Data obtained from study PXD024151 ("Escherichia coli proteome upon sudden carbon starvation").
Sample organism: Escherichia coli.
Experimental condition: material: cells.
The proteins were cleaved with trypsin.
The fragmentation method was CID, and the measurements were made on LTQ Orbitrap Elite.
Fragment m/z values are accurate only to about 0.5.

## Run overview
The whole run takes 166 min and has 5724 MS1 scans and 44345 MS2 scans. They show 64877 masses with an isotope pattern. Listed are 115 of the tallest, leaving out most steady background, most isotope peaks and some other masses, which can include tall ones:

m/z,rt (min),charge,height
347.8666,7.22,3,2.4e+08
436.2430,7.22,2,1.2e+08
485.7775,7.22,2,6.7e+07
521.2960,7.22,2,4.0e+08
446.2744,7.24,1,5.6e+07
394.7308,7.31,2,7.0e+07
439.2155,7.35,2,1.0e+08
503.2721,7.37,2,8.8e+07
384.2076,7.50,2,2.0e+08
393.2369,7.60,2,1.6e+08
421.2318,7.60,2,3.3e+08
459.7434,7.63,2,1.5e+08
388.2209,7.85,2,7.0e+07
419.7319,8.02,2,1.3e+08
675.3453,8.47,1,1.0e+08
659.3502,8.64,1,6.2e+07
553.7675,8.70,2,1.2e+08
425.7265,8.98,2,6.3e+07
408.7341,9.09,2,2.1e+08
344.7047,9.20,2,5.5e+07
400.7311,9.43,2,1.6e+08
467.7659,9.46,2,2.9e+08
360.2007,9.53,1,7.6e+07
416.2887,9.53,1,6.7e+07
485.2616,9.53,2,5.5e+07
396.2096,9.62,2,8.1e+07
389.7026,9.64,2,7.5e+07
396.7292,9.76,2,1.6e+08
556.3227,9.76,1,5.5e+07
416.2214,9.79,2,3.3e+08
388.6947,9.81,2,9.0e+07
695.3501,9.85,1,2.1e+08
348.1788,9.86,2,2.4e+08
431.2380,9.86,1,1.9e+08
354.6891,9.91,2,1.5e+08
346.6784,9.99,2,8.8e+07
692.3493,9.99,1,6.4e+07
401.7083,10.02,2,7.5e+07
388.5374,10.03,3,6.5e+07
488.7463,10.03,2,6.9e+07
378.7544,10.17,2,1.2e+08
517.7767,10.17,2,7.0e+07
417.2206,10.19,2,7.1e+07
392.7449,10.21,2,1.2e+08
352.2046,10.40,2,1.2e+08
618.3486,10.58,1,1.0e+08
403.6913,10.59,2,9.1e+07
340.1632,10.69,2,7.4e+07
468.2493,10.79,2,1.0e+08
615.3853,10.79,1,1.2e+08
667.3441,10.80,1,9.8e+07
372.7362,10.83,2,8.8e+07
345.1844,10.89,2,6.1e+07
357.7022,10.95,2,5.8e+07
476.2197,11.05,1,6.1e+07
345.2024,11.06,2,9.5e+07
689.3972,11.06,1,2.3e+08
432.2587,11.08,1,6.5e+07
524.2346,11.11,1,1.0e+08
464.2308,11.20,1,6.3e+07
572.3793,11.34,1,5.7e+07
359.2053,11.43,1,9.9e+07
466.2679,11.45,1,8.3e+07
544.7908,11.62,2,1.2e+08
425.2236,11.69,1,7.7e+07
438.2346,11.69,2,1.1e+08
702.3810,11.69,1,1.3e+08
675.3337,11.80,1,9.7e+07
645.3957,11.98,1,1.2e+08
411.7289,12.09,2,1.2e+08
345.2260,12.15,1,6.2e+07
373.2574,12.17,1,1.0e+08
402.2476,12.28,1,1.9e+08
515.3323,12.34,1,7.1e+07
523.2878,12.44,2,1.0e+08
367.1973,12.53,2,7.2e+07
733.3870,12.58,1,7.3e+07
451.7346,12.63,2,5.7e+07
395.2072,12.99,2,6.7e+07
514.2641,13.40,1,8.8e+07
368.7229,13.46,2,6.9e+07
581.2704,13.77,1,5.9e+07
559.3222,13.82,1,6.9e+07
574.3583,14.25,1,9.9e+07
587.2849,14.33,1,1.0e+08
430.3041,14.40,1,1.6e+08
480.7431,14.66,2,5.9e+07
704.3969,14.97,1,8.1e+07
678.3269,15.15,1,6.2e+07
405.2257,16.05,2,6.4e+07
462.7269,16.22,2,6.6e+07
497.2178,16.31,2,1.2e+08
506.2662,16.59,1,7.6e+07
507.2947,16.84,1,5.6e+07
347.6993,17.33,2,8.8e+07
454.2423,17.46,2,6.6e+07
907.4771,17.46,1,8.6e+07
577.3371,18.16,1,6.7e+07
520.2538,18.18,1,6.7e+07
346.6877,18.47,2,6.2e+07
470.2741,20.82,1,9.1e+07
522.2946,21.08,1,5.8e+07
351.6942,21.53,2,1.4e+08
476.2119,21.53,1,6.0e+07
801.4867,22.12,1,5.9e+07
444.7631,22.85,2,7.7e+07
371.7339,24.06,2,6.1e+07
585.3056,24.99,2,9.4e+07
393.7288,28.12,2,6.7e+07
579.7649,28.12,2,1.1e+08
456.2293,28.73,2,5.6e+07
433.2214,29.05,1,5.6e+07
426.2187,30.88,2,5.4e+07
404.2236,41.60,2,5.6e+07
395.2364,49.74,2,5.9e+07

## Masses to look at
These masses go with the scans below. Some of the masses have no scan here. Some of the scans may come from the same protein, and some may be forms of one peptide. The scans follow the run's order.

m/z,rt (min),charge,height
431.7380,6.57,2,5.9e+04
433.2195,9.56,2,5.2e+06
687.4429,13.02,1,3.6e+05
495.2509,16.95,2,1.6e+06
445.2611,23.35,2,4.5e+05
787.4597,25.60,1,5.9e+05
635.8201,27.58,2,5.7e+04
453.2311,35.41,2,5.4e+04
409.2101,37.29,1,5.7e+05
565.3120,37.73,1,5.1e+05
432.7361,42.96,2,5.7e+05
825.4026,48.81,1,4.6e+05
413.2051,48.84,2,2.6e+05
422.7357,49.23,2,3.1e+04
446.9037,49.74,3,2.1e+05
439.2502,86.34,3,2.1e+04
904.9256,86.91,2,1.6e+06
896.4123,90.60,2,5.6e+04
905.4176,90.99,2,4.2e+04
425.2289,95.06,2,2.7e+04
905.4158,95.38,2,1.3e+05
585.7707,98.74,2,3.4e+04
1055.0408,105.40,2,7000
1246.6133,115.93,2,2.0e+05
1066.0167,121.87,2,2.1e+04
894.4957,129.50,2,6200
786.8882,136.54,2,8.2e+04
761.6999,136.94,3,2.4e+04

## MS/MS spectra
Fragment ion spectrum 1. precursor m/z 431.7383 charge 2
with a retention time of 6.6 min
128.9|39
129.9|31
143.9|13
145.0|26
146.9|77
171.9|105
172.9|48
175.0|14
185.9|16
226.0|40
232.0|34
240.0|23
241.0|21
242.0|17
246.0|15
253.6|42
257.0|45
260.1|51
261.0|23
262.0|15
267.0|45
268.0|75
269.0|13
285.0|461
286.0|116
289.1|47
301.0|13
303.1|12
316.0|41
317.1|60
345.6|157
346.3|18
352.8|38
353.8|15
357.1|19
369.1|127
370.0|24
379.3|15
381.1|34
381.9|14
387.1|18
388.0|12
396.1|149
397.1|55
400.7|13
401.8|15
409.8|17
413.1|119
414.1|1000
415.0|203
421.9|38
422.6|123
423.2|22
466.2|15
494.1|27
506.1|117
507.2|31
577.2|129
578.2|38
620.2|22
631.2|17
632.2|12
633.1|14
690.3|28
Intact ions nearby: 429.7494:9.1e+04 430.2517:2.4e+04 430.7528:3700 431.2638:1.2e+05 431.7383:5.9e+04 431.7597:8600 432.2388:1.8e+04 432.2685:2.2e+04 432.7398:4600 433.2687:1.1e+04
Rank 1: TAIAHHGR
Estimated confidence: 0.99
Source protein: Uncharacterized protein YdcY (ydcY, P64457)
Ion assignments:
| m/z | ion |
|---|---|
| 145.0 | a2 |
| 232.0 | y2 |
| 253.6 | y4++ |
| 268.0 | b3-H2O |
| 286.0 | b3 |
| 289.1 | y5++ |
| 345.6 | y6++ |
| 369.1 | y3 |
| 370.0 | y3 13C |
| 381.1 | y7++ |
| 422.6 | p-H2O++ |
| 494.1 | b5 |
| 506.1 | y4 |
| 507.2 | y4 13C |
| 577.2 | y5 |
| 578.2 | y5 13C |
| 690.3 | y6 |

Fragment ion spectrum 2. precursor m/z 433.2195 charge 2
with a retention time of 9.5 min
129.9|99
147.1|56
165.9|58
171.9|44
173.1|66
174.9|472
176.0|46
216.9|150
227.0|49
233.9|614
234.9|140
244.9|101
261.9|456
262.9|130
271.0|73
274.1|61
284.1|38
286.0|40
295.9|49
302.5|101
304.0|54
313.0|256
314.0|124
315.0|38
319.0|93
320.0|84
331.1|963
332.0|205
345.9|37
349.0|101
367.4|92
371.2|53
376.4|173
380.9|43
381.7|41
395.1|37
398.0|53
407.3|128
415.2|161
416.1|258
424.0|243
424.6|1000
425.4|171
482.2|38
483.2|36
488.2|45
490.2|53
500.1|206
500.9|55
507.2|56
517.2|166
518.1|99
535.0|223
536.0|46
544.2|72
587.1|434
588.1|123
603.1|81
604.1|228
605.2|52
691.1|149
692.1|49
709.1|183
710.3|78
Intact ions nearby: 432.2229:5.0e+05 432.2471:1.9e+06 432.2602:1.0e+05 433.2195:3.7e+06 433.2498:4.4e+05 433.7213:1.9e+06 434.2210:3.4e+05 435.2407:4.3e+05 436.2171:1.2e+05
Rank 1: NFSGERR
Estimated confidence: 0.90
Source protein: ATP-dependent RNA helicase DeaD (deaD, Q8XA87)
Ion assignments:
| m/z | ion |
|---|---|
| 174.9 | y1 |
| 233.9 | a2 |
| 244.9 | b2-NH3 |
| 261.9 | b2 |
| 302.5 | y5++ |
| 313.0 | y2-H2O |
| 331.1 | y2 |
| 349.0 | b3 |
| 424.0 | p-H2O++ |
| 500.1 | y4-NH3 |
| 500.9 | y4-NH3 13C |
| 517.2 | y4 |
| 535.0 | b5 |
| 536.0 | b5 13C |
| 587.1 | y5-NH3 |
| 588.1 | y5-NH3 13C |
| 604.1 | y5 |
| 605.2 | y5 13C |
| 691.1 | b6 |
| 692.1 | b6 13C |

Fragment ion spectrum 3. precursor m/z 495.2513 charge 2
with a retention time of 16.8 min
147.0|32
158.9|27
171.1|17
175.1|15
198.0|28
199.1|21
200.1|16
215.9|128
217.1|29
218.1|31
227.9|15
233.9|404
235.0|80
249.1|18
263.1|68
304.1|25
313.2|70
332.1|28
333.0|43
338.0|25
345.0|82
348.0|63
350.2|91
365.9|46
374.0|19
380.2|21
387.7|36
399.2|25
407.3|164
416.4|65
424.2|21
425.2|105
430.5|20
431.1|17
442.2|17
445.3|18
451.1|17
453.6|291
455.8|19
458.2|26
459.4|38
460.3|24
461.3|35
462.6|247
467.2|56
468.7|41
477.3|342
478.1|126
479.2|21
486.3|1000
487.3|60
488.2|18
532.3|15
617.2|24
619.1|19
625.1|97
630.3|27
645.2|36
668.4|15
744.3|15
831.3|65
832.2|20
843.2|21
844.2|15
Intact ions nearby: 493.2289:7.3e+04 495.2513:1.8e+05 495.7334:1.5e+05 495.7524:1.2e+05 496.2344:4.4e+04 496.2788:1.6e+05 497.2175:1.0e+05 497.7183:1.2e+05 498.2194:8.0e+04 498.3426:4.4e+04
Rank 1: ASSNGDLPTK
Estimated confidence: 0.99
Source protein: Mechanosensitive channel MscK (mscK, P77338)
Ion assignments:
| m/z | ion |
|---|---|
| 147.0 | y1 |
| 218.1 | a3 |
| 332.1 | a4 |
| 345.0 | y3 |
| 399.2 | b5-H2O |
| 407.3 | y8-H2O++ |
| 458.2 | y4 |
| 486.3 | p-H2O++ |
| 630.3 | y6 |
| 645.2 | b7 |
| 831.3 | y8 |
| 832.2 | y8 13C |

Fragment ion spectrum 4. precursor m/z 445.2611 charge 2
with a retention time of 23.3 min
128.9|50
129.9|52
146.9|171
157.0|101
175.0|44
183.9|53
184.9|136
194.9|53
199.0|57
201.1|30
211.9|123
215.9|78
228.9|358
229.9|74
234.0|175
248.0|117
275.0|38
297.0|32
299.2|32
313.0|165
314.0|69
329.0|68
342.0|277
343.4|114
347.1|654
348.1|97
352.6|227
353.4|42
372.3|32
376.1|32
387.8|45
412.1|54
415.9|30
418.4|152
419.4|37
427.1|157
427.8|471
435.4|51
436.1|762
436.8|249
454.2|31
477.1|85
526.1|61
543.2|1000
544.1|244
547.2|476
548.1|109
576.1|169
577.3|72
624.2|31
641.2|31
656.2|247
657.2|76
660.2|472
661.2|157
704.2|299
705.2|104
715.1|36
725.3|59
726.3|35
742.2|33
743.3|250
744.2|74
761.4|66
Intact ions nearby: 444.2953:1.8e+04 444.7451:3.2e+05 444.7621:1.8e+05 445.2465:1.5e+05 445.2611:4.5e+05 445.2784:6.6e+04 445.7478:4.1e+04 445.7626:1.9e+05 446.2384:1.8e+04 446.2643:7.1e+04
Rank 1: RGTLDLSK
Estimated confidence: 0.90
Source protein: ATP-dependent RNA helicase DeaD (deaD, Q8XA87)
Ion assignments:
| m/z | ion |
|---|---|
| 146.9 | y1 |
| 215.9 | y2-H2O |
| 234.0 | y2 |
| 297.0 | b3-H2O |
| 347.1 | y3 |
| 436.1 | p-H2O++ |
| 526.1 | b5-NH3 |
| 543.2 | b5 |
| 544.1 | b5 13C |
| 656.2 | b6 |
| 657.2 | b6 13C |
| 725.3 | b7-H2O |
| 743.3 | b7 |
| 744.2 | b7 13C |

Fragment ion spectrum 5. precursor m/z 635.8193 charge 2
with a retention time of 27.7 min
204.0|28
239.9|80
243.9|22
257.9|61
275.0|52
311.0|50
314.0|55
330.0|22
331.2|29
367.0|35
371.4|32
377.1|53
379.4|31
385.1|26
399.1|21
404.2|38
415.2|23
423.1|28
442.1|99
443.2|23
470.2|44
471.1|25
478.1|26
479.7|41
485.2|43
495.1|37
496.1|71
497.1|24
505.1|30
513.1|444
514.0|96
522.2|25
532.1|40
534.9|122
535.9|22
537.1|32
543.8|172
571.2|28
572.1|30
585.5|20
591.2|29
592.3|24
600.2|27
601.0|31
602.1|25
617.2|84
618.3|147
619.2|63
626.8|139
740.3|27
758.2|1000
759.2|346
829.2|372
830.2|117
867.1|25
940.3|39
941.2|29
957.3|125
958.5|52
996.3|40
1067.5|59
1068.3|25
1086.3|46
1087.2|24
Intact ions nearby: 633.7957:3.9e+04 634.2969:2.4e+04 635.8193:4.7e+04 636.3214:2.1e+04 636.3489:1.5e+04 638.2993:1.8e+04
Rank 1: ALEQAPEQEAGK
Estimated confidence: 0.99
Source protein: Probable cyclic di-GMP phosphodiesterase PdeA (pdeA, P23842)
Ion assignments:
| m/z | ion |
|---|---|
| 204.0 | y2 |
| 275.0 | y3 |
| 314.0 | b3 |
| 404.2 | y4 |
| 442.1 | b4 |
| 443.2 | b4 13C |
| 485.2 | a5 |
| 495.1 | b5-H2O |
| 496.1 | b5-NH3 |
| 497.1 | b5-NH3 13C |
| 513.1 | b5 |
| 514.0 | b5 13C |
| 532.1 | y5 |
| 543.8 | y10++ |
| 626.8 | p-H2O++ |
| 740.3 | y7-H2O |
| 758.2 | y7 |
| 759.2 | y7 13C |
| 829.2 | y8 |
| 830.2 | y8 13C |
| 940.3 | y9-NH3 |
| 941.2 | y9-NH3 13C |
| 957.3 | y9 |
| 996.3 | b9 |
| 1067.5 | b10 |
| 1086.3 | y10 |
| 1087.2 | y10 13C |

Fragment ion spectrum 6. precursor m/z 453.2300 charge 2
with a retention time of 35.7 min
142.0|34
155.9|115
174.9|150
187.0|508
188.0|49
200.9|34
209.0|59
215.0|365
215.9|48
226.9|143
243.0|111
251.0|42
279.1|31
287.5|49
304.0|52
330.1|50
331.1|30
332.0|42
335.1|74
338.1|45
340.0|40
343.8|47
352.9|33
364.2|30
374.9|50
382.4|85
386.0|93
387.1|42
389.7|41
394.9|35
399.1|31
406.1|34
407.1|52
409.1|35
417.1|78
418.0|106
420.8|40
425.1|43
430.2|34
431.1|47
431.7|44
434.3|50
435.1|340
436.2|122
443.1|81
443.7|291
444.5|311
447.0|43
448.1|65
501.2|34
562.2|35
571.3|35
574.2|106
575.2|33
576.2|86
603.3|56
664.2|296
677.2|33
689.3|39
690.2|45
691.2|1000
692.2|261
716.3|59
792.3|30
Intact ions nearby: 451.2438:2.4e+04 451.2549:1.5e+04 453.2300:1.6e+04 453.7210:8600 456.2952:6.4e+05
Rank 1: TIDQLC(+57.02)R
Estimated confidence: 0.99
Source protein: Mechanosensitive channel MscK (mscK, P77338)
Ion assignments:
| m/z | ion |
|---|---|
| 174.9 | y1 |
| 187.0 | a2 |
| 215.0 | b2 |
| 330.1 | b3 |
| 335.1 | y2 |
| 431.1 | y3-NH3 |
| 444.5 | p-H2O++ |
| 448.1 | y3 |
| 571.3 | b5 |
| 576.2 | y4 |
| 691.2 | y5 |
| 692.2 | y5 13C |

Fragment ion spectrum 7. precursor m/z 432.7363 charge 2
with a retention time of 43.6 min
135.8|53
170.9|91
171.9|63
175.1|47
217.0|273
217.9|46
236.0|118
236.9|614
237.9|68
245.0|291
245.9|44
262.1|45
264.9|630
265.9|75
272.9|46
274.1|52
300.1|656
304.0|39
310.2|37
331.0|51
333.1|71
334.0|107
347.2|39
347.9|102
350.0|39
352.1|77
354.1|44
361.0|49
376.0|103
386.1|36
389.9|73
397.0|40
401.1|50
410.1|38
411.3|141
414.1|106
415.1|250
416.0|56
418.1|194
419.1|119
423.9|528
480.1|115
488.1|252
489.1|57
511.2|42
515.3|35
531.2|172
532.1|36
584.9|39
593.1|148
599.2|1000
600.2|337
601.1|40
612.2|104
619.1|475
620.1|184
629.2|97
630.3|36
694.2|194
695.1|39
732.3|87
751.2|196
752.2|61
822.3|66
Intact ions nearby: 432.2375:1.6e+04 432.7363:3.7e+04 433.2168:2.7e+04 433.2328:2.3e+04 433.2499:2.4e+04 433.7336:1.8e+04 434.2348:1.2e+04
Rank 1: IGYINER
Estimated confidence: 0.98
Source protein: HTH-type transcriptional regulator YqhC (yqhC, Q46855)
Ion assignments:
| m/z | ion |
|---|---|
| 170.9 | b2 |
| 175.1 | y1 |
| 304.0 | y2 |
| 334.0 | b3 |
| 347.9 | y5++ |
| 376.0 | y6++ |
| 401.1 | y3-NH3 |
| 418.1 | y3 |
| 423.9 | p-H2O++ |
| 531.2 | y4 |
| 532.1 | y4 13C |
| 694.2 | y5 |
| 695.1 | y5 13C |
| 751.2 | y6 |
| 752.2 | y6 13C |

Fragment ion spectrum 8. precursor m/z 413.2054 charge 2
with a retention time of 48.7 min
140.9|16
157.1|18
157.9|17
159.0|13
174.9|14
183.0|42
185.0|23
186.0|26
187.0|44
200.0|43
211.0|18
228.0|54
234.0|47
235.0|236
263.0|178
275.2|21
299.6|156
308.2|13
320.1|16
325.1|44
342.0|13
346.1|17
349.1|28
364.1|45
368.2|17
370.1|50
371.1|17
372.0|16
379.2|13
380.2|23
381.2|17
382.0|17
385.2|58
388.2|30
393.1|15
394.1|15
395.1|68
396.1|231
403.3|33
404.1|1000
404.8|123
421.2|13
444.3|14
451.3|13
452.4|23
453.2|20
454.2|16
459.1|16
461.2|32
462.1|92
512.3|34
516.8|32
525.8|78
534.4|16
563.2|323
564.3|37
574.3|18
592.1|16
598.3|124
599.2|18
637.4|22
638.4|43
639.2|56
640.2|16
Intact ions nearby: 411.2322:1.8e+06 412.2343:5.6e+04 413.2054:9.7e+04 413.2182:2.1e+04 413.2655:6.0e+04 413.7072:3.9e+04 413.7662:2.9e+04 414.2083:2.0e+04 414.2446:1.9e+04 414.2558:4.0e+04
Rank 1: DFTIDSK
Estimated confidence: 0.98
Source protein: Molybdate-binding protein ModA (modA, P37329)
Ion assignments:
| m/z | ion |
|---|---|
| 234.0 | y2 |
| 235.0 | a2 |
| 263.0 | b2 |
| 349.1 | y3 |
| 364.1 | b3 |
| 404.1 | p-H2O++ |
| 462.1 | y4 |
| 563.2 | y5 |
| 564.3 | y5 13C |

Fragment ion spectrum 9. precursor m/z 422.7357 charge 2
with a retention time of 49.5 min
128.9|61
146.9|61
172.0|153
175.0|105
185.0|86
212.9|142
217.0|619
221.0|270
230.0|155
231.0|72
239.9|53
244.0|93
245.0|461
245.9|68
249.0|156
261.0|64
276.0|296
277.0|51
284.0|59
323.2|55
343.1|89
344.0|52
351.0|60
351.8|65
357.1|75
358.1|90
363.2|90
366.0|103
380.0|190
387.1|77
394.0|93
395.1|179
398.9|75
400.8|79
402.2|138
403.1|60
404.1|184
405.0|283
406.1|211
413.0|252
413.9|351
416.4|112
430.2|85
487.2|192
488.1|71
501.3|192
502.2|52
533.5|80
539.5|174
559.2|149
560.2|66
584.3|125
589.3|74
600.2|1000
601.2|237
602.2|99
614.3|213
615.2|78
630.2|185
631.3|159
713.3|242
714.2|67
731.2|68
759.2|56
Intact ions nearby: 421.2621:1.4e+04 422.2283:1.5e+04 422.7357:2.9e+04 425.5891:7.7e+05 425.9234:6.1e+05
Rank 1: MLINEPK
Estimated confidence: 0.95
Source protein: Putative NAD(P)-binding protein YraR (yraR, P45469)
Ion assignments:
| m/z | ion |
|---|---|
| 128.9 | y1-H2O |
| 146.9 | y1 |
| 217.0 | a2 |
| 244.0 | y2 |
| 245.0 | b2 |
| 357.1 | y6++ |
| 358.1 | b3 |
| 413.9 | p-H2O++ |
| 487.2 | y4 |
| 488.1 | y4 13C |
| 600.2 | y5 |
| 713.3 | y6 |
| 714.2 | y6 13C |

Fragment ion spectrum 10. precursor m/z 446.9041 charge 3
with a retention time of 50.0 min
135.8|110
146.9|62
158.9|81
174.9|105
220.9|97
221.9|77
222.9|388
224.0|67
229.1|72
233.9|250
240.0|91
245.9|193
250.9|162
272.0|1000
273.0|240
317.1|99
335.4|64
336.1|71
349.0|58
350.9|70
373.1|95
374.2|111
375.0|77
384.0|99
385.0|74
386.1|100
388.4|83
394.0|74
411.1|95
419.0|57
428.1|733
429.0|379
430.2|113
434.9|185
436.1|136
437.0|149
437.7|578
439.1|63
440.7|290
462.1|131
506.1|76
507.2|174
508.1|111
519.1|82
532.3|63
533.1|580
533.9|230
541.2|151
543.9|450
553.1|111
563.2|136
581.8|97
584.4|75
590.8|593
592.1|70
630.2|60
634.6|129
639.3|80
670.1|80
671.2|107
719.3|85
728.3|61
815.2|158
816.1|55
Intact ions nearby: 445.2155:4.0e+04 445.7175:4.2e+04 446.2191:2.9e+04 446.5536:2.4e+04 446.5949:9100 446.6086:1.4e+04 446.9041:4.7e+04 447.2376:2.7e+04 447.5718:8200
Against scan 8, this peptide measures about 513.29 Da heavier. Recurring here: scan 8's y2, y3, y4 and y5.
Rank 1: ASVQKDFTIDSK
Estimated confidence: 0.99
Source protein: Molybdate-binding protein ModA (modA, P37329)
Ion assignments:
| m/z | ion |
|---|---|
| 146.9 | y1 |
| 158.9 | b2 |
| 233.9 | y2 |
| 240.0 | b3-H2O |
| 349.0 | y3 |
| 386.1 | b4 |
| 439.1 | b8++ |
| 462.1 | y4 |
| 532.3 | y9-H2O++ |
| 541.2 | y9++ |
| 553.1 | b10++ |
| 563.2 | y5 |
| 590.8 | y10++ |
| 634.6 | y11++ |

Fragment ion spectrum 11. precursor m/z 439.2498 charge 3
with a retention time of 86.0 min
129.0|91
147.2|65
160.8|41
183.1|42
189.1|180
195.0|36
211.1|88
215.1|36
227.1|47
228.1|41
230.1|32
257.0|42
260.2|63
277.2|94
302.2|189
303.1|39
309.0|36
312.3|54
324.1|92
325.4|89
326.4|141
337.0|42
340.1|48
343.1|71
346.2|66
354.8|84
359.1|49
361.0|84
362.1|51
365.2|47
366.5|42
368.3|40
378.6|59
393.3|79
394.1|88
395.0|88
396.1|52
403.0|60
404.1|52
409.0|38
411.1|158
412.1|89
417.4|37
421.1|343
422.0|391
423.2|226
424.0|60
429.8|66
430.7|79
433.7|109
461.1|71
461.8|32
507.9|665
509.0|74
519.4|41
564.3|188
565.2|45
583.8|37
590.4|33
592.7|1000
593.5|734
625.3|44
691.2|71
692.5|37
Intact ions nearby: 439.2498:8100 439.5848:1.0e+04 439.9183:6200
Rank 1: MGLPILTEGKEK
Estimated confidence: 0.99
Source protein: Septum site-determining protein MinC (minC, P18196)
Ion assignments:
| m/z | ion |
|---|---|
| 147.2 | y1 |
| 189.1 | b2 |
| 302.2 | b3 |
| 354.8 | b7-H2O++ |
| 507.9 | y9++ |
| 564.3 | y10++ |
| 590.4 | y5 |
| 592.7 | y11++ |
| 625.3 | b6 |
| 691.2 | y6 |

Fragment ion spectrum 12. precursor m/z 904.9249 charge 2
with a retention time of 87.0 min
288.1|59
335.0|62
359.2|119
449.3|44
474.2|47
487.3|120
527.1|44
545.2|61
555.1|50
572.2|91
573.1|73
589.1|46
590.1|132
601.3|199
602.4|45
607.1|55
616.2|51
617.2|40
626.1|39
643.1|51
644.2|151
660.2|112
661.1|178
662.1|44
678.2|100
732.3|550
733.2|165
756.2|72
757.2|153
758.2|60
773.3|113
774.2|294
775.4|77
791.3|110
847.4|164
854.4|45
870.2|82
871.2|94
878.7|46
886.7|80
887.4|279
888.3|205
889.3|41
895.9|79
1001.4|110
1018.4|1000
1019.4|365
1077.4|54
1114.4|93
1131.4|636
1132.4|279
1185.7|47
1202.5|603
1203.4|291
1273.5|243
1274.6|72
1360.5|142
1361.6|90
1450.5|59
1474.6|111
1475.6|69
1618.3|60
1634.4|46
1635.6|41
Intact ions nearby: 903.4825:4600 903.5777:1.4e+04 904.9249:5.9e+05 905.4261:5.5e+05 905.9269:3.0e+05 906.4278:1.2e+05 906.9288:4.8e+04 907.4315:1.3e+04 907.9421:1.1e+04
Rank 1: NGYNSAALNGDMNQALR
Estimated confidence: 0.99
Source protein: ATP-dependent RNA helicase DeaD (deaD, Q8XA87)
Ion assignments:
| m/z | ion |
|---|---|
| 288.1 | y2 |
| 335.0 | b3 |
| 359.2 | y3 |
| 449.3 | b4 |
| 487.3 | y4 |
| 589.1 | b6-H2O |
| 590.1 | b6-NH3 |
| 601.3 | y5 |
| 602.4 | y5 13C |
| 607.1 | b6 |
| 660.2 | b7-H2O |
| 661.1 | b7-NH3 |
| 662.1 | b7-NH3 13C |
| 678.2 | b7 |
| 732.3 | y6 |
| 733.2 | y6 13C |
| 773.3 | b8-H2O |
| 774.2 | b8-NH3 |
| 775.4 | b8-NH3 13C |
| 791.3 | b8 |
| 847.4 | y7 |
| 887.4 | b9-H2O or y8-NH3 |
| 895.9 | p-H2O++ |
| 1001.4 | y9-NH3 |
| 1018.4 | y9 |
| 1019.4 | y9 13C |
| 1077.4 | b11 |
| 1114.4 | y10-NH3 |
| 1131.4 | y10 |
| 1132.4 | y10 13C |
| 1202.5 | y11 |
| 1203.4 | y11 13C |
| 1273.5 | y12 |
| 1274.6 | y12 13C |
| 1360.5 | y13 |
| 1361.6 | y13 13C |
| 1450.5 | b14 |
| 1474.6 | y14 |
| 1475.6 | y14 13C |

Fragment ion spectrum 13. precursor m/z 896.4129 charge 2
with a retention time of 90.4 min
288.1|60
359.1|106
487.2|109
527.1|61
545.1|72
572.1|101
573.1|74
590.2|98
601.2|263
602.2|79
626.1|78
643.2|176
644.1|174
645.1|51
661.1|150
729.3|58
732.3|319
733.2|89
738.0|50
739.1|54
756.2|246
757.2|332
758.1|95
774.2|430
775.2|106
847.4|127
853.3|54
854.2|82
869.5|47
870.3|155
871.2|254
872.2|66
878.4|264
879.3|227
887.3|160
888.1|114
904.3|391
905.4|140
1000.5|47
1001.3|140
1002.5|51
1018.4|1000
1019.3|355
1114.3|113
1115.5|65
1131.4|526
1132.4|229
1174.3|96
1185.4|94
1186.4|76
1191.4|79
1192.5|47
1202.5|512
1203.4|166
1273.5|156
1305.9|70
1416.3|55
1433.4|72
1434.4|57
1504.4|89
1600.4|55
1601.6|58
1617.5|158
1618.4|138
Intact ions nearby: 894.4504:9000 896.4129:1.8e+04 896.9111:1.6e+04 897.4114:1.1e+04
Rank 1: NGYN(-17.03)SAALNGDMNQALR
Estimated confidence: 0.40
Other candidates: N(-17.03)GYNSAALNGDMNQALR (prob. 0.30)
Localization is not certain.
Source protein: ATP-dependent RNA helicase DeaD (deaD, Q8XA87), if the peptide is right
Ion assignments (top candidate):
| m/z | ion |
|---|---|
| 288.1 | y2 |
| 359.1 | y3 |
| 487.2 | y4 |
| 572.1 | b6-H2O |
| 590.2 | b6 |
| 601.2 | y5 |
| 602.2 | y5 13C |
| 643.2 | b7-H2O |
| 661.1 | b7 |
| 729.3 | y14++ |
| 732.3 | y6 |
| 733.2 | y6 13C |
| 756.2 | b8-H2O |
| 757.2 | b8-NH3 |
| 758.1 | b8-NH3 13C |
| 774.2 | b8 |
| 775.2 | b8 13C |
| 847.4 | y7 |
| 870.3 | b9-H2O |
| 871.2 | b9-NH3 |
| 872.2 | b9-NH3 13C |
| 904.3 | y8 |
| 905.4 | y8 13C |
| 1000.5 | y9-H2O |
| 1001.3 | y9-NH3 |
| 1018.4 | y9 |
| 1019.3 | y9 13C |
| 1114.3 | y10-NH3 |
| 1115.5 | y10-NH3 13C |
| 1131.4 | y10 |
| 1132.4 | y10 13C |
| 1174.3 | b12-NH3 |
| 1185.4 | y11-NH3 |
| 1186.4 | y11-NH3 13C |
| 1191.4 | b12 |
| 1192.5 | b12 13C |
| 1202.5 | y11 |
| 1203.4 | y11 13C |
| 1273.5 | y12 |
| 1416.3 | b14-NH3 |
| 1433.4 | b14 |
| 1434.4 | b14 13C |
| 1504.4 | b15 |
| 1600.4 | b16-NH3 |
| 1601.6 | b16-NH3 13C |
| 1617.5 | b16 |
| 1618.4 | b16 13C |

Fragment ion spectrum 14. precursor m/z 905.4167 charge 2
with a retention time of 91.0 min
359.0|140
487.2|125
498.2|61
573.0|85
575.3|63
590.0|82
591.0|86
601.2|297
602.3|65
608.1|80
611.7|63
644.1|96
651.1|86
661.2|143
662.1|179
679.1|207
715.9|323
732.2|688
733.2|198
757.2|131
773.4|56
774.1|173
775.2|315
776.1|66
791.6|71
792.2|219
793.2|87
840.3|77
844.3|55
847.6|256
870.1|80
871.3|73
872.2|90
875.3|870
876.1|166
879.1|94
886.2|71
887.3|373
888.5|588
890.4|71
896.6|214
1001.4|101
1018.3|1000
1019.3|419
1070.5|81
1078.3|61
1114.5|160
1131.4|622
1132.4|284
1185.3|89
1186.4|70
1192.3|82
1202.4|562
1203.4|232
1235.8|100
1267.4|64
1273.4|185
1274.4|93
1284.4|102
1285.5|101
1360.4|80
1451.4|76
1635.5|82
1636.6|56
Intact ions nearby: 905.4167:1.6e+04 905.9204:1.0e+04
Against scan 12, this peptide measures about 0.98 Da heavier. The peaks in common include scan 12's y4, y5, y6, y9, y10, y11, y12 and y13.
Rank 1: N(+0.98)GYNSAALNGDMNQALR
Estimated confidence: 0.80
Other candidates: NGYN(+0.98)SAALNGDMNQALR (prob. 0.15)
Localization is not certain.
Source protein: ATP-dependent RNA helicase DeaD (deaD, Q8XA87)
Ion assignments (top candidate):
| m/z | ion |
|---|---|
| 359.0 | y3 |
| 487.2 | y4 |
| 590.0 | b6-H2O |
| 591.0 | b6-NH3 |
| 601.2 | y5 |
| 602.3 | y5 13C |
| 608.1 | b6 |
| 651.1 | a7 |
| 661.2 | b7-H2O |
| 662.1 | b7-NH3 |
| 679.1 | b7 |
| 732.2 | y6 |
| 733.2 | y6 13C |
| 774.1 | b8-H2O |
| 775.2 | b8-NH3 |
| 776.1 | b8-NH3 13C |
| 792.2 | b8 |
| 793.2 | b8 13C |
| 886.2 | y8-H2O |
| 887.3 | y8-NH3 |
| 896.6 | p-H2O++ |
| 1001.4 | y9-NH3 |
| 1018.3 | y9 |
| 1019.3 | y9 13C |
| 1078.3 | b11 |
| 1131.4 | y10 |
| 1132.4 | y10 13C |
| 1185.3 | y11-NH3 |
| 1186.4 | y11-NH3 13C |
| 1192.3 | b12-NH3 |
| 1202.4 | y11 |
| 1203.4 | y11 13C |
| 1273.4 | y12 |
| 1274.4 | y12 13C |
| 1360.4 | y13 |
| 1451.4 | b14 |
| 1635.5 | b16 |
| 1636.6 | b16 13C |

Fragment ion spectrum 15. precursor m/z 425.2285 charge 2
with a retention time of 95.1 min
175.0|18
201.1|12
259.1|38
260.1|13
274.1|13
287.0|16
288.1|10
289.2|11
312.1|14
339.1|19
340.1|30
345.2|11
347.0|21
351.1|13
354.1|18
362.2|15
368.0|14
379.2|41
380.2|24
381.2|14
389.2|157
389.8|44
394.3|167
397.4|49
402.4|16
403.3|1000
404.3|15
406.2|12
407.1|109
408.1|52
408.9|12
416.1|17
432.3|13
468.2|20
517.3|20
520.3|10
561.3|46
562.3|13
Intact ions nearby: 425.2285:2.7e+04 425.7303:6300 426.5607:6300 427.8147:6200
Rank 1: M(+15.99)TLEAIR
Estimated confidence: 0.25
Other candidates: FSPETLR (prob. 0.15); MELSTIR (prob. 0.10)
More than one peptide fits the precursor and some of the fragments.
Source protein: Chromosome partition protein MukB (mukB, P22523), if the peptide is right
Ion assignments (top candidate): no assignments

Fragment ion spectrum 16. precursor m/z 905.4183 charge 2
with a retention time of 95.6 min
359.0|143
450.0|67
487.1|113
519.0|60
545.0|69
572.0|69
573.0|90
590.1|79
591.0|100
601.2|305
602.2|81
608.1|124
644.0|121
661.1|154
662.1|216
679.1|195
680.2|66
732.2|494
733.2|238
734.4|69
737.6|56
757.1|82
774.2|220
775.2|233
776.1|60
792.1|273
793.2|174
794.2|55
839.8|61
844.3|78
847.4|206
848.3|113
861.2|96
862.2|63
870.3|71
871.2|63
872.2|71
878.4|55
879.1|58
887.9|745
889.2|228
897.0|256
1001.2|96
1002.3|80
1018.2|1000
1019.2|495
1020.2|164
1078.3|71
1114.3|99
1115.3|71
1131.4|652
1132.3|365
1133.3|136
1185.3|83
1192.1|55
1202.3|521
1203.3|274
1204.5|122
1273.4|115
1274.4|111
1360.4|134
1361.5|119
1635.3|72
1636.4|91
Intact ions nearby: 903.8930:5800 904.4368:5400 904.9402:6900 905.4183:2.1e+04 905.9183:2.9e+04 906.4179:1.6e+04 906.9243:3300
Compared with scan 12, the neutral mass is about 0.99 Da heavier. The peaks in common include scan 12's y5, y6, y7, y9, y10, y11, y12 and y13.
Rank 1: N(+0.98)GYNSAALNGDMNQALR
Estimated confidence: 0.70
Other candidates: NGYN(+0.98)SAALNGDMNQALR (prob. 0.20)
Localization is not certain.
Source protein: ATP-dependent RNA helicase DeaD (deaD, Q8XA87)
Ion assignments (top candidate):
| m/z | ion |
|---|---|
| 359.0 | y3 |
| 450.0 | b4 |
| 487.1 | y4 |
| 519.0 | b5-H2O |
| 590.1 | b6-H2O |
| 591.0 | b6-NH3 |
| 601.2 | y5 |
| 602.2 | y5 13C |
| 608.1 | b6 |
| 661.1 | b7-H2O |
| 662.1 | b7-NH3 |
| 679.1 | b7 |
| 680.2 | b7 13C |
| 732.2 | y6 |
| 733.2 | y6 13C |
| 737.6 | y14++ |
| 774.2 | b8-H2O |
| 775.2 | b8-NH3 |
| 776.1 | b8-NH3 13C |
| 792.1 | b8 |
| 793.2 | b8 13C |
| 847.4 | y7 |
| 848.3 | y7 13C |
| 889.2 | b9-NH3 |
| 1001.2 | y9-NH3 |
| 1018.2 | y9 |
| 1019.2 | y9 13C |
| 1078.3 | b11 |
| 1114.3 | y10-NH3 |
| 1115.3 | y10-NH3 13C |
| 1131.4 | y10 |
| 1132.3 | y10 13C |
| 1185.3 | y11-NH3 |
| 1192.1 | b12-NH3 |
| 1202.3 | y11 |
| 1203.3 | y11 13C |
| 1273.4 | y12 |
| 1274.4 | y12 13C |
| 1360.4 | y13 |
| 1361.5 | y13 13C |
| 1635.3 | b16 |
| 1636.4 | b16 13C |

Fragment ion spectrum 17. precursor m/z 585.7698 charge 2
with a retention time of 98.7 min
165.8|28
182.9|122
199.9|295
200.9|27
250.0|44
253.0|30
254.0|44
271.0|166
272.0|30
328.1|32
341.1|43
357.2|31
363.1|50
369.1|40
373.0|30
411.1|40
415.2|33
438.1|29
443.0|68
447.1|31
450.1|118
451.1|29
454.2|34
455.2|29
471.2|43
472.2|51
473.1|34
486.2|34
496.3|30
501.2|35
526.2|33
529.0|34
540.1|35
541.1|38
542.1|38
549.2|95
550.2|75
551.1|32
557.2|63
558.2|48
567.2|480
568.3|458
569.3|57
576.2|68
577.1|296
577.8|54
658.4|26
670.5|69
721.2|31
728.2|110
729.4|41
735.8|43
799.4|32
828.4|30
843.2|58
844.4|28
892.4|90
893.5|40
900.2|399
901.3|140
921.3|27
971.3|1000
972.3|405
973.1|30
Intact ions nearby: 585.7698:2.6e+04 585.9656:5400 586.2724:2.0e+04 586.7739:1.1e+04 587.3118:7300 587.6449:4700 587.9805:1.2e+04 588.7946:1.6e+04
Rank 1: AQAGDFMSLCK
Estimated confidence: 0.99
Source protein: Uroporphyrinogen decarboxylase (hemE, Q8X6X5)
Ion assignments:
| m/z | ion |
|---|---|
| 182.9 | b2-NH3 |
| 199.9 | b2 |
| 250.0 | y2 |
| 253.0 | b3-H2O |
| 254.0 | b3-NH3 |
| 271.0 | b3 |
| 328.1 | b4 |
| 363.1 | y3 |
| 443.0 | b5 |
| 450.1 | y4 |
| 451.1 | y4 13C |
| 721.2 | b7 |
| 728.2 | y6 |
| 843.2 | y7 |
| 844.4 | y7 13C |
| 900.2 | y8 |
| 901.3 | y8 13C |
| 921.3 | b9 |
| 971.3 | y9 |
| 972.3 | y9 13C |

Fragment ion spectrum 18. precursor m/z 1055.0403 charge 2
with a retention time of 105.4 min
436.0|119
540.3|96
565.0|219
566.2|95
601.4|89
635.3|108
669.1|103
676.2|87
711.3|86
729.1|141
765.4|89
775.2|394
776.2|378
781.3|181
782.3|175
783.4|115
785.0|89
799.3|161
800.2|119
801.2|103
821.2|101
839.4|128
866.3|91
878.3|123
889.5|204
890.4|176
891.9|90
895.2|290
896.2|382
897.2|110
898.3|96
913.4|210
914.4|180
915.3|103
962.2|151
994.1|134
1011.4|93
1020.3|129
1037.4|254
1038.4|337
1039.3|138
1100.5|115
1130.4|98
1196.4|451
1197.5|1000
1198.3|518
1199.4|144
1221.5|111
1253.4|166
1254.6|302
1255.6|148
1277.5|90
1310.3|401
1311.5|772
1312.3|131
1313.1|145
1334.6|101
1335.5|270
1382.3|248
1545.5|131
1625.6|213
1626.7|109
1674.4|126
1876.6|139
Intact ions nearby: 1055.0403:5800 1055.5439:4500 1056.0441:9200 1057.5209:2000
Rank 1: AATLQDQAGGPPLNPIEMASK
Estimated confidence: 0.90
Source protein: Cytochrome c peroxidase Ccp (ccp, P37197)
Ion assignments:
| m/z | ion |
|---|---|
| 436.0 | y4 |
| 565.0 | y5 |
| 566.2 | y5 13C |
| 711.3 | b7-NH3 |
| 775.2 | y7 |
| 781.3 | b8-H2O |
| 799.3 | b8 |
| 895.2 | b10-H2O |
| 896.2 | b10-NH3 |
| 897.2 | b10-NH3 13C |
| 913.4 | b10 |
| 1196.4 | y11 |
| 1253.4 | y12 |
| 1310.3 | y13 |
| 1334.6 | b14 |

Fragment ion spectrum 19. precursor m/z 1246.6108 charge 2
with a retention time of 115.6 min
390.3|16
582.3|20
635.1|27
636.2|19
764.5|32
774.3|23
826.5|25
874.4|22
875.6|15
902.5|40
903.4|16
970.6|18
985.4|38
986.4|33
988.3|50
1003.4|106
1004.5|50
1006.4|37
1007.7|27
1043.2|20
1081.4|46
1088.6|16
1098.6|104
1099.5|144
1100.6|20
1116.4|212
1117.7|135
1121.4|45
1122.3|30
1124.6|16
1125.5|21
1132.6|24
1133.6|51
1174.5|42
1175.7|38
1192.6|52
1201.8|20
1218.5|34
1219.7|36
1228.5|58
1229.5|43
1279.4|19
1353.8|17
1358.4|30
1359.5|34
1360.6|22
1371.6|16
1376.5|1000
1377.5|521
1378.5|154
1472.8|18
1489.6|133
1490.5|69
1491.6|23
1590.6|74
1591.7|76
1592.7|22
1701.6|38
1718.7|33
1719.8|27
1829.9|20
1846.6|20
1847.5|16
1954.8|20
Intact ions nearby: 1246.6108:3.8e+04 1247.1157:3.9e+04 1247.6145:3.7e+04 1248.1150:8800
Rank 1: ILYQQQQTLPSADELENMTNR
Estimated confidence: 0.99
Source protein: Mechanosensitive channel MscK (mscK, P77338)
Ion assignments:
| m/z | ion |
|---|---|
| 635.1 | y5 |
| 764.5 | y6 |
| 774.3 | b6 |
| 874.4 | a7 |
| 902.5 | b7 |
| 903.4 | b7 13C |
| 985.4 | b8-H2O |
| 988.3 | y8-H2O |
| 1003.4 | b8 |
| 1004.5 | b8 13C |
| 1006.4 | y8 |
| 1098.6 | b9-H2O |
| 1099.5 | b9-NH3 |
| 1100.6 | b9-NH3 13C |
| 1116.4 | b9 |
| 1121.4 | y9 |
| 1122.3 | y9 13C |
| 1133.6 | y19++ |
| 1174.5 | y10-H2O |
| 1192.6 | y10 |
| 1358.4 | y12-H2O |
| 1359.5 | y12-NH3 |
| 1360.6 | y12-NH3 13C |
| 1371.6 | b12 |
| 1376.5 | y12 |
| 1377.5 | y12 13C |
| 1489.6 | y13 |
| 1490.5 | y13 13C |
| 1590.6 | y14 |
| 1591.7 | y14 13C |
| 1701.6 | y15-NH3 |
| 1718.7 | y15 |
| 1719.8 | y15 13C |
| 1954.8 | b17-NH3 |

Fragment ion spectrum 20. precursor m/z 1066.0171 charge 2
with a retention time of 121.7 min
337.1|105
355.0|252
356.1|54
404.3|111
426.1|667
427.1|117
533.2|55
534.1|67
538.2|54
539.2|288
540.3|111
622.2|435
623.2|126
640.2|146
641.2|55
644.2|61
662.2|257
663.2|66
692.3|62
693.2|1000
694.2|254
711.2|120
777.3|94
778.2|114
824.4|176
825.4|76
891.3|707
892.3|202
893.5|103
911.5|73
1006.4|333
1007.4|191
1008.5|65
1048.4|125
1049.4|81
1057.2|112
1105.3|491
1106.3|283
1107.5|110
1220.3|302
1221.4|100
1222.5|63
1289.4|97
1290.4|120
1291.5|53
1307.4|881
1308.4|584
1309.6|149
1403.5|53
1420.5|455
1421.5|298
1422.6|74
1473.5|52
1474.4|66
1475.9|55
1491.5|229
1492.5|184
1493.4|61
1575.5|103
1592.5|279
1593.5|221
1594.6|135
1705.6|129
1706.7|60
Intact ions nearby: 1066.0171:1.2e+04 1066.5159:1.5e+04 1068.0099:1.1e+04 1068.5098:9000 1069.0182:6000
Rank 1: (-17.03)-QATAALTALSDVDNDEETRK
Estimated confidence: 0.99
Source protein: Mechanosensitive channel MscK (mscK, P77338)
Ion assignments:
| m/z | ion |
|---|---|
| 337.1 | b4-H2O |
| 355.0 | b4 |
| 356.1 | b4 13C |
| 426.1 | b5 |
| 427.1 | b5 13C |
| 533.2 | y4 |
| 539.2 | b6 |
| 540.3 | b6 13C |
| 622.2 | b7-H2O |
| 640.2 | b7 |
| 641.2 | b7 13C |
| 644.2 | y5-H2O |
| 662.2 | y5 |
| 663.2 | y5 13C |
| 693.2 | b8-H2O |
| 711.2 | b8 |
| 777.3 | y6 |
| 824.4 | b9 |
| 825.4 | b9 13C |
| 891.3 | y7 |
| 892.3 | y7 13C |
| 911.5 | b10 |
| 1006.4 | y8 |
| 1007.4 | y8 13C |
| 1105.3 | y9 |
| 1106.3 | y9 13C |
| 1220.3 | y10 |
| 1221.4 | y10 13C |
| 1289.4 | y11-H2O |
| 1290.4 | y11-NH3 |
| 1291.5 | y11-NH3 13C |
| 1307.4 | y11 |
| 1308.4 | y11 13C |
| 1403.5 | y12-NH3 |
| 1420.5 | y12 |
| 1421.5 | y12 13C |
| 1473.5 | y13-H2O |
| 1474.4 | y13-NH3 |
| 1491.5 | y13 |
| 1492.5 | y13 13C |
| 1575.5 | y14-NH3 |
| 1592.5 | y14 |
| 1593.5 | y14 13C |
| 1705.6 | y15 |
| 1706.7 | y15 13C |

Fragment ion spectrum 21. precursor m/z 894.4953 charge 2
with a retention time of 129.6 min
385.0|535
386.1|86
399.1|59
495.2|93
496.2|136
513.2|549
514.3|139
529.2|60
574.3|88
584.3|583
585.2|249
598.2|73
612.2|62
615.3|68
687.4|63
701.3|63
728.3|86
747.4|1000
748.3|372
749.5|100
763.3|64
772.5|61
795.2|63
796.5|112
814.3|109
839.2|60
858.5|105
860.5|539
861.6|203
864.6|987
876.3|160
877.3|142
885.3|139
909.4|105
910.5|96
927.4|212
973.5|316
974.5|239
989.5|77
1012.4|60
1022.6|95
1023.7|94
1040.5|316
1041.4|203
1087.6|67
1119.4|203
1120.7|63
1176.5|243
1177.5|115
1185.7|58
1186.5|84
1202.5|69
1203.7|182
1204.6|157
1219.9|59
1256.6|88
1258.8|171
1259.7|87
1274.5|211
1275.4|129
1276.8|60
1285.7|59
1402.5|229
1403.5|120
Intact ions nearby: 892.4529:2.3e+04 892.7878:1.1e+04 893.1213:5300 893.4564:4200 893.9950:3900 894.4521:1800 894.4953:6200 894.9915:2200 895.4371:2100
Rank 1: TALDQGDLLLYAQPIR isolated at M+1
Estimated confidence: 0.99
Source protein: Probable cyclic di-GMP phosphodiesterase PdeA (pdeA, P23842)
Ion assignments:
| m/z | ion |
|---|---|
| 385.0 | y3 |
| 386.1 | y3 13C |
| 495.2 | y4-H2O |
| 496.2 | y4-NH3 |
| 513.2 | y4 |
| 514.3 | y4 13C |
| 529.2 | b5 |
| 584.3 | y5 |
| 585.2 | y5 13C |
| 701.3 | b7 |
| 747.4 | y6 |
| 748.3 | y6 13C |
| 814.3 | b8 |
| 860.5 | y7 |
| 861.6 | y7 13C |
| 909.4 | b9-H2O |
| 927.4 | b9 |
| 973.5 | y8 |
| 974.5 | y8 13C |
| 1012.4 | a10 |
| 1040.5 | b10 |
| 1041.4 | b10 13C |
| 1186.5 | b11-NH3 |
| 1203.7 | b11 |
| 1204.6 | b11 13C |
| 1256.6 | b12-H2O |
| 1258.8 | y11 |
| 1259.7 | y11 13C |
| 1274.5 | b12 |
| 1275.4 | b12 13C |

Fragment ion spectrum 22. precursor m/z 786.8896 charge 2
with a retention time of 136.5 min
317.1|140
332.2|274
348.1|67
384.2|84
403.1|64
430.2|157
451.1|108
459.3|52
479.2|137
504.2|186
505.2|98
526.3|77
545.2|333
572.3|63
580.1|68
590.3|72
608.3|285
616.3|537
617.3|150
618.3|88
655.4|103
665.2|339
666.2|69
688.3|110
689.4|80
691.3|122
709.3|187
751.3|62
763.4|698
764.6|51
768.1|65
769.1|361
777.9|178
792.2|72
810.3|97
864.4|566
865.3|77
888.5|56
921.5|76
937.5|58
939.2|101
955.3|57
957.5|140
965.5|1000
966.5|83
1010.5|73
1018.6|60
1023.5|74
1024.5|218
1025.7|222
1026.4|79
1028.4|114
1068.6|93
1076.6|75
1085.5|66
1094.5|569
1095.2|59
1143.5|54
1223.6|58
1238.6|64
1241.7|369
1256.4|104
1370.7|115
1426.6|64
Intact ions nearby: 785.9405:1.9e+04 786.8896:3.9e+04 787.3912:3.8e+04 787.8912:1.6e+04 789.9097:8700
Rank 1: MAEFETTFADLGLK
Estimated confidence: 0.99
Source protein: ATP-dependent RNA helicase DeaD (deaD, Q8XA87)
Ion assignments:
| m/z | ion |
|---|---|
| 317.1 | y3 |
| 332.2 | b3 |
| 430.2 | y4 |
| 451.1 | a4 |
| 479.2 | b4 |
| 545.2 | y5 |
| 580.1 | a5 |
| 608.3 | b5 |
| 616.3 | y6 |
| 617.3 | y6 13C |
| 691.3 | b6-H2O |
| 709.3 | b6 |
| 763.4 | y7 |
| 777.9 | p-H2O++ |
| 792.2 | b7-H2O |
| 810.3 | b7 |
| 864.4 | y8 |
| 865.3 | y8 13C |
| 939.2 | b8-H2O |
| 965.5 | y9 |
| 966.5 | y9 13C |
| 1010.5 | b9-H2O |
| 1028.4 | b9 |
| 1076.6 | y10-H2O |
| 1094.5 | y10 |
| 1143.5 | b10 |
| 1223.6 | y11-H2O |
| 1238.6 | b11-H2O |
| 1241.7 | y11 |
| 1256.4 | b11 |
| 1370.7 | y12 |
| 1426.6 | b13 |

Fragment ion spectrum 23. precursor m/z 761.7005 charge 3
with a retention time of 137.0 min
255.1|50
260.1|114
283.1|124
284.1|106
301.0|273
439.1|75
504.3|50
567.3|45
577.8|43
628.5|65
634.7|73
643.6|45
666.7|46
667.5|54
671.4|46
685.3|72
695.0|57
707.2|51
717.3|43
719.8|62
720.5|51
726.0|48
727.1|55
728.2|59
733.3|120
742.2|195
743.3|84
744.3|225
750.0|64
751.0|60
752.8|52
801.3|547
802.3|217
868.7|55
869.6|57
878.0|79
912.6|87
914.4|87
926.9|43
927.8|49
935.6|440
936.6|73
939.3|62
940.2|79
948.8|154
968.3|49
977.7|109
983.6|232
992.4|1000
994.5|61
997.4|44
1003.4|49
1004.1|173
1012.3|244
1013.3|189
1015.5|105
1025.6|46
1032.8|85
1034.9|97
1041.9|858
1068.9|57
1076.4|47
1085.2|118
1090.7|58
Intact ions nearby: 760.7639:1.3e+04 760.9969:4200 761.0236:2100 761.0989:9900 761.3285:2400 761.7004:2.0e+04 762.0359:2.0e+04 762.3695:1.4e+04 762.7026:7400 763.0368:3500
Rank 1: NSVIDEVVVC(+57.02)DTIPLSDEIK + a calcium ion in place of two protons (+37.947 Da) (site open)
Estimated confidence: 0.90
Source protein: Ribose-phosphate pyrophosphokinase (prs, P0A719)
Ion assignments:
| m/z | ion |
|---|---|
| 260.1 | y2 |
| 283.1 | b3-H2O |
| 301.0 | b3 |
| 504.3 | y4 |
| 634.7 | b11++ |
| 685.3 | b12++ |
| 742.2 | b13++ |
| 801.3 | y7 |
| 802.3 | y7 13C |
| 878.0 | y15++ |
| 914.4 | y8 |
| 935.6 | y16++ |
| 992.4 | y17++ |
| 1003.4 | b18-H2O++ |
| 1012.3 | b18++ |
| 1015.5 | y9 |
| 1041.9 | y18++ |
| 1068.9 | b19++ |
| 1085.2 | y19++ |

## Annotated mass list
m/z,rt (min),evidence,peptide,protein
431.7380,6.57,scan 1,TAIAHHGR,ydcY
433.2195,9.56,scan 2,NFSGERR,deaD
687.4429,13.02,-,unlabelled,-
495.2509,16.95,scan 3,ASSNGDLPTK,mscK
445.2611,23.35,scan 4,RGTLDLSK,deaD
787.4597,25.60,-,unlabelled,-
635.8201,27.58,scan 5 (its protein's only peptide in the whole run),ALEQAPEQEAGK,pdeA (rests on one peptide)
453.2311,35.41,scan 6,TIDQLC(+57.02)R,mscK
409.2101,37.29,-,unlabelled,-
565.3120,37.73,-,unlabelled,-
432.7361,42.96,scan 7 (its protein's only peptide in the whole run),IGYINER,yqhC (rests on one peptide)
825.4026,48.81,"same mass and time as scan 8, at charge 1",DFTIDSK,modA
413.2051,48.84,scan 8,DFTIDSK,modA
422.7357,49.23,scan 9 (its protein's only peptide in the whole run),MLINEPK,yraR (rests on one peptide)
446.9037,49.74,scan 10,ASVQKDFTIDSK,modA
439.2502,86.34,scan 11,MGLPILTEGKEK,minC
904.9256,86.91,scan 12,NGYNSAALNGDMNQALR,deaD
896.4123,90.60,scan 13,NGYN(-17.03)SAALNGDMNQALR (only a guess),"deaD, if the peptide is right"
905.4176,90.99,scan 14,N(+0.98)GYNSAALNGDMNQALR (site uncertain),deaD
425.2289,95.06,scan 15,M(+15.99)TLEAIR (only a guess),"mukB, if the peptide is right"
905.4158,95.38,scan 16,N(+0.98)GYNSAALNGDMNQALR (site uncertain),deaD
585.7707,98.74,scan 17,AQAGDFMSLCK,hemE
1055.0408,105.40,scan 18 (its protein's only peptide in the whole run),AATLQDQAGGPPLNPIEMASK,ccp (rests on one peptide)
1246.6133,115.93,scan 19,ILYQQQQTLPSADELENMTNR,mscK
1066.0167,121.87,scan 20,(-17.03)-QATAALTALSDVDNDEETRK,mscK
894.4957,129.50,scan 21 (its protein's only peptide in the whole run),TALDQGDLLLYAQPIR isolated at M+1,pdeA (rests on one peptide)
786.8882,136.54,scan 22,MAEFETTFADLGLK,deaD
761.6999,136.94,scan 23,"NSVIDEVVVC(+57.02)DTIPLSDEIK and a calcium ion in place of two protons (+37.947 Da), position not fixed by the fragments",prs

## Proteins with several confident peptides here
- Scans 2, 4, 12, 14, 16 and 22: 4 peptides of ATP-dependent RNA helicase DeaD (deaD, Q8XA87). These scans cover residues 1-14, 142-149, 268-284 and 588-594 of its 629 residues. Scan 13 may belong here too.
- Scans 3, 6, 19 and 20: 4 peptides of Mechanosensitive channel MscK (mscK, P77338). These scans cover residues 35-44, 104-123, 348-368 and 1074-1080 of its 1120 residues.
- Scans 5 and 21: 2 peptides of Probable cyclic di-GMP phosphodiesterase PdeA (pdeA, P23842). These scans cover residues 339-350 and 497-512 of its 729 residues.
- Scans 8 and 10: 2 peptides of Molybdate-binding protein ModA (modA, P37329). These scans cover residues 116-127 of its 257 residues.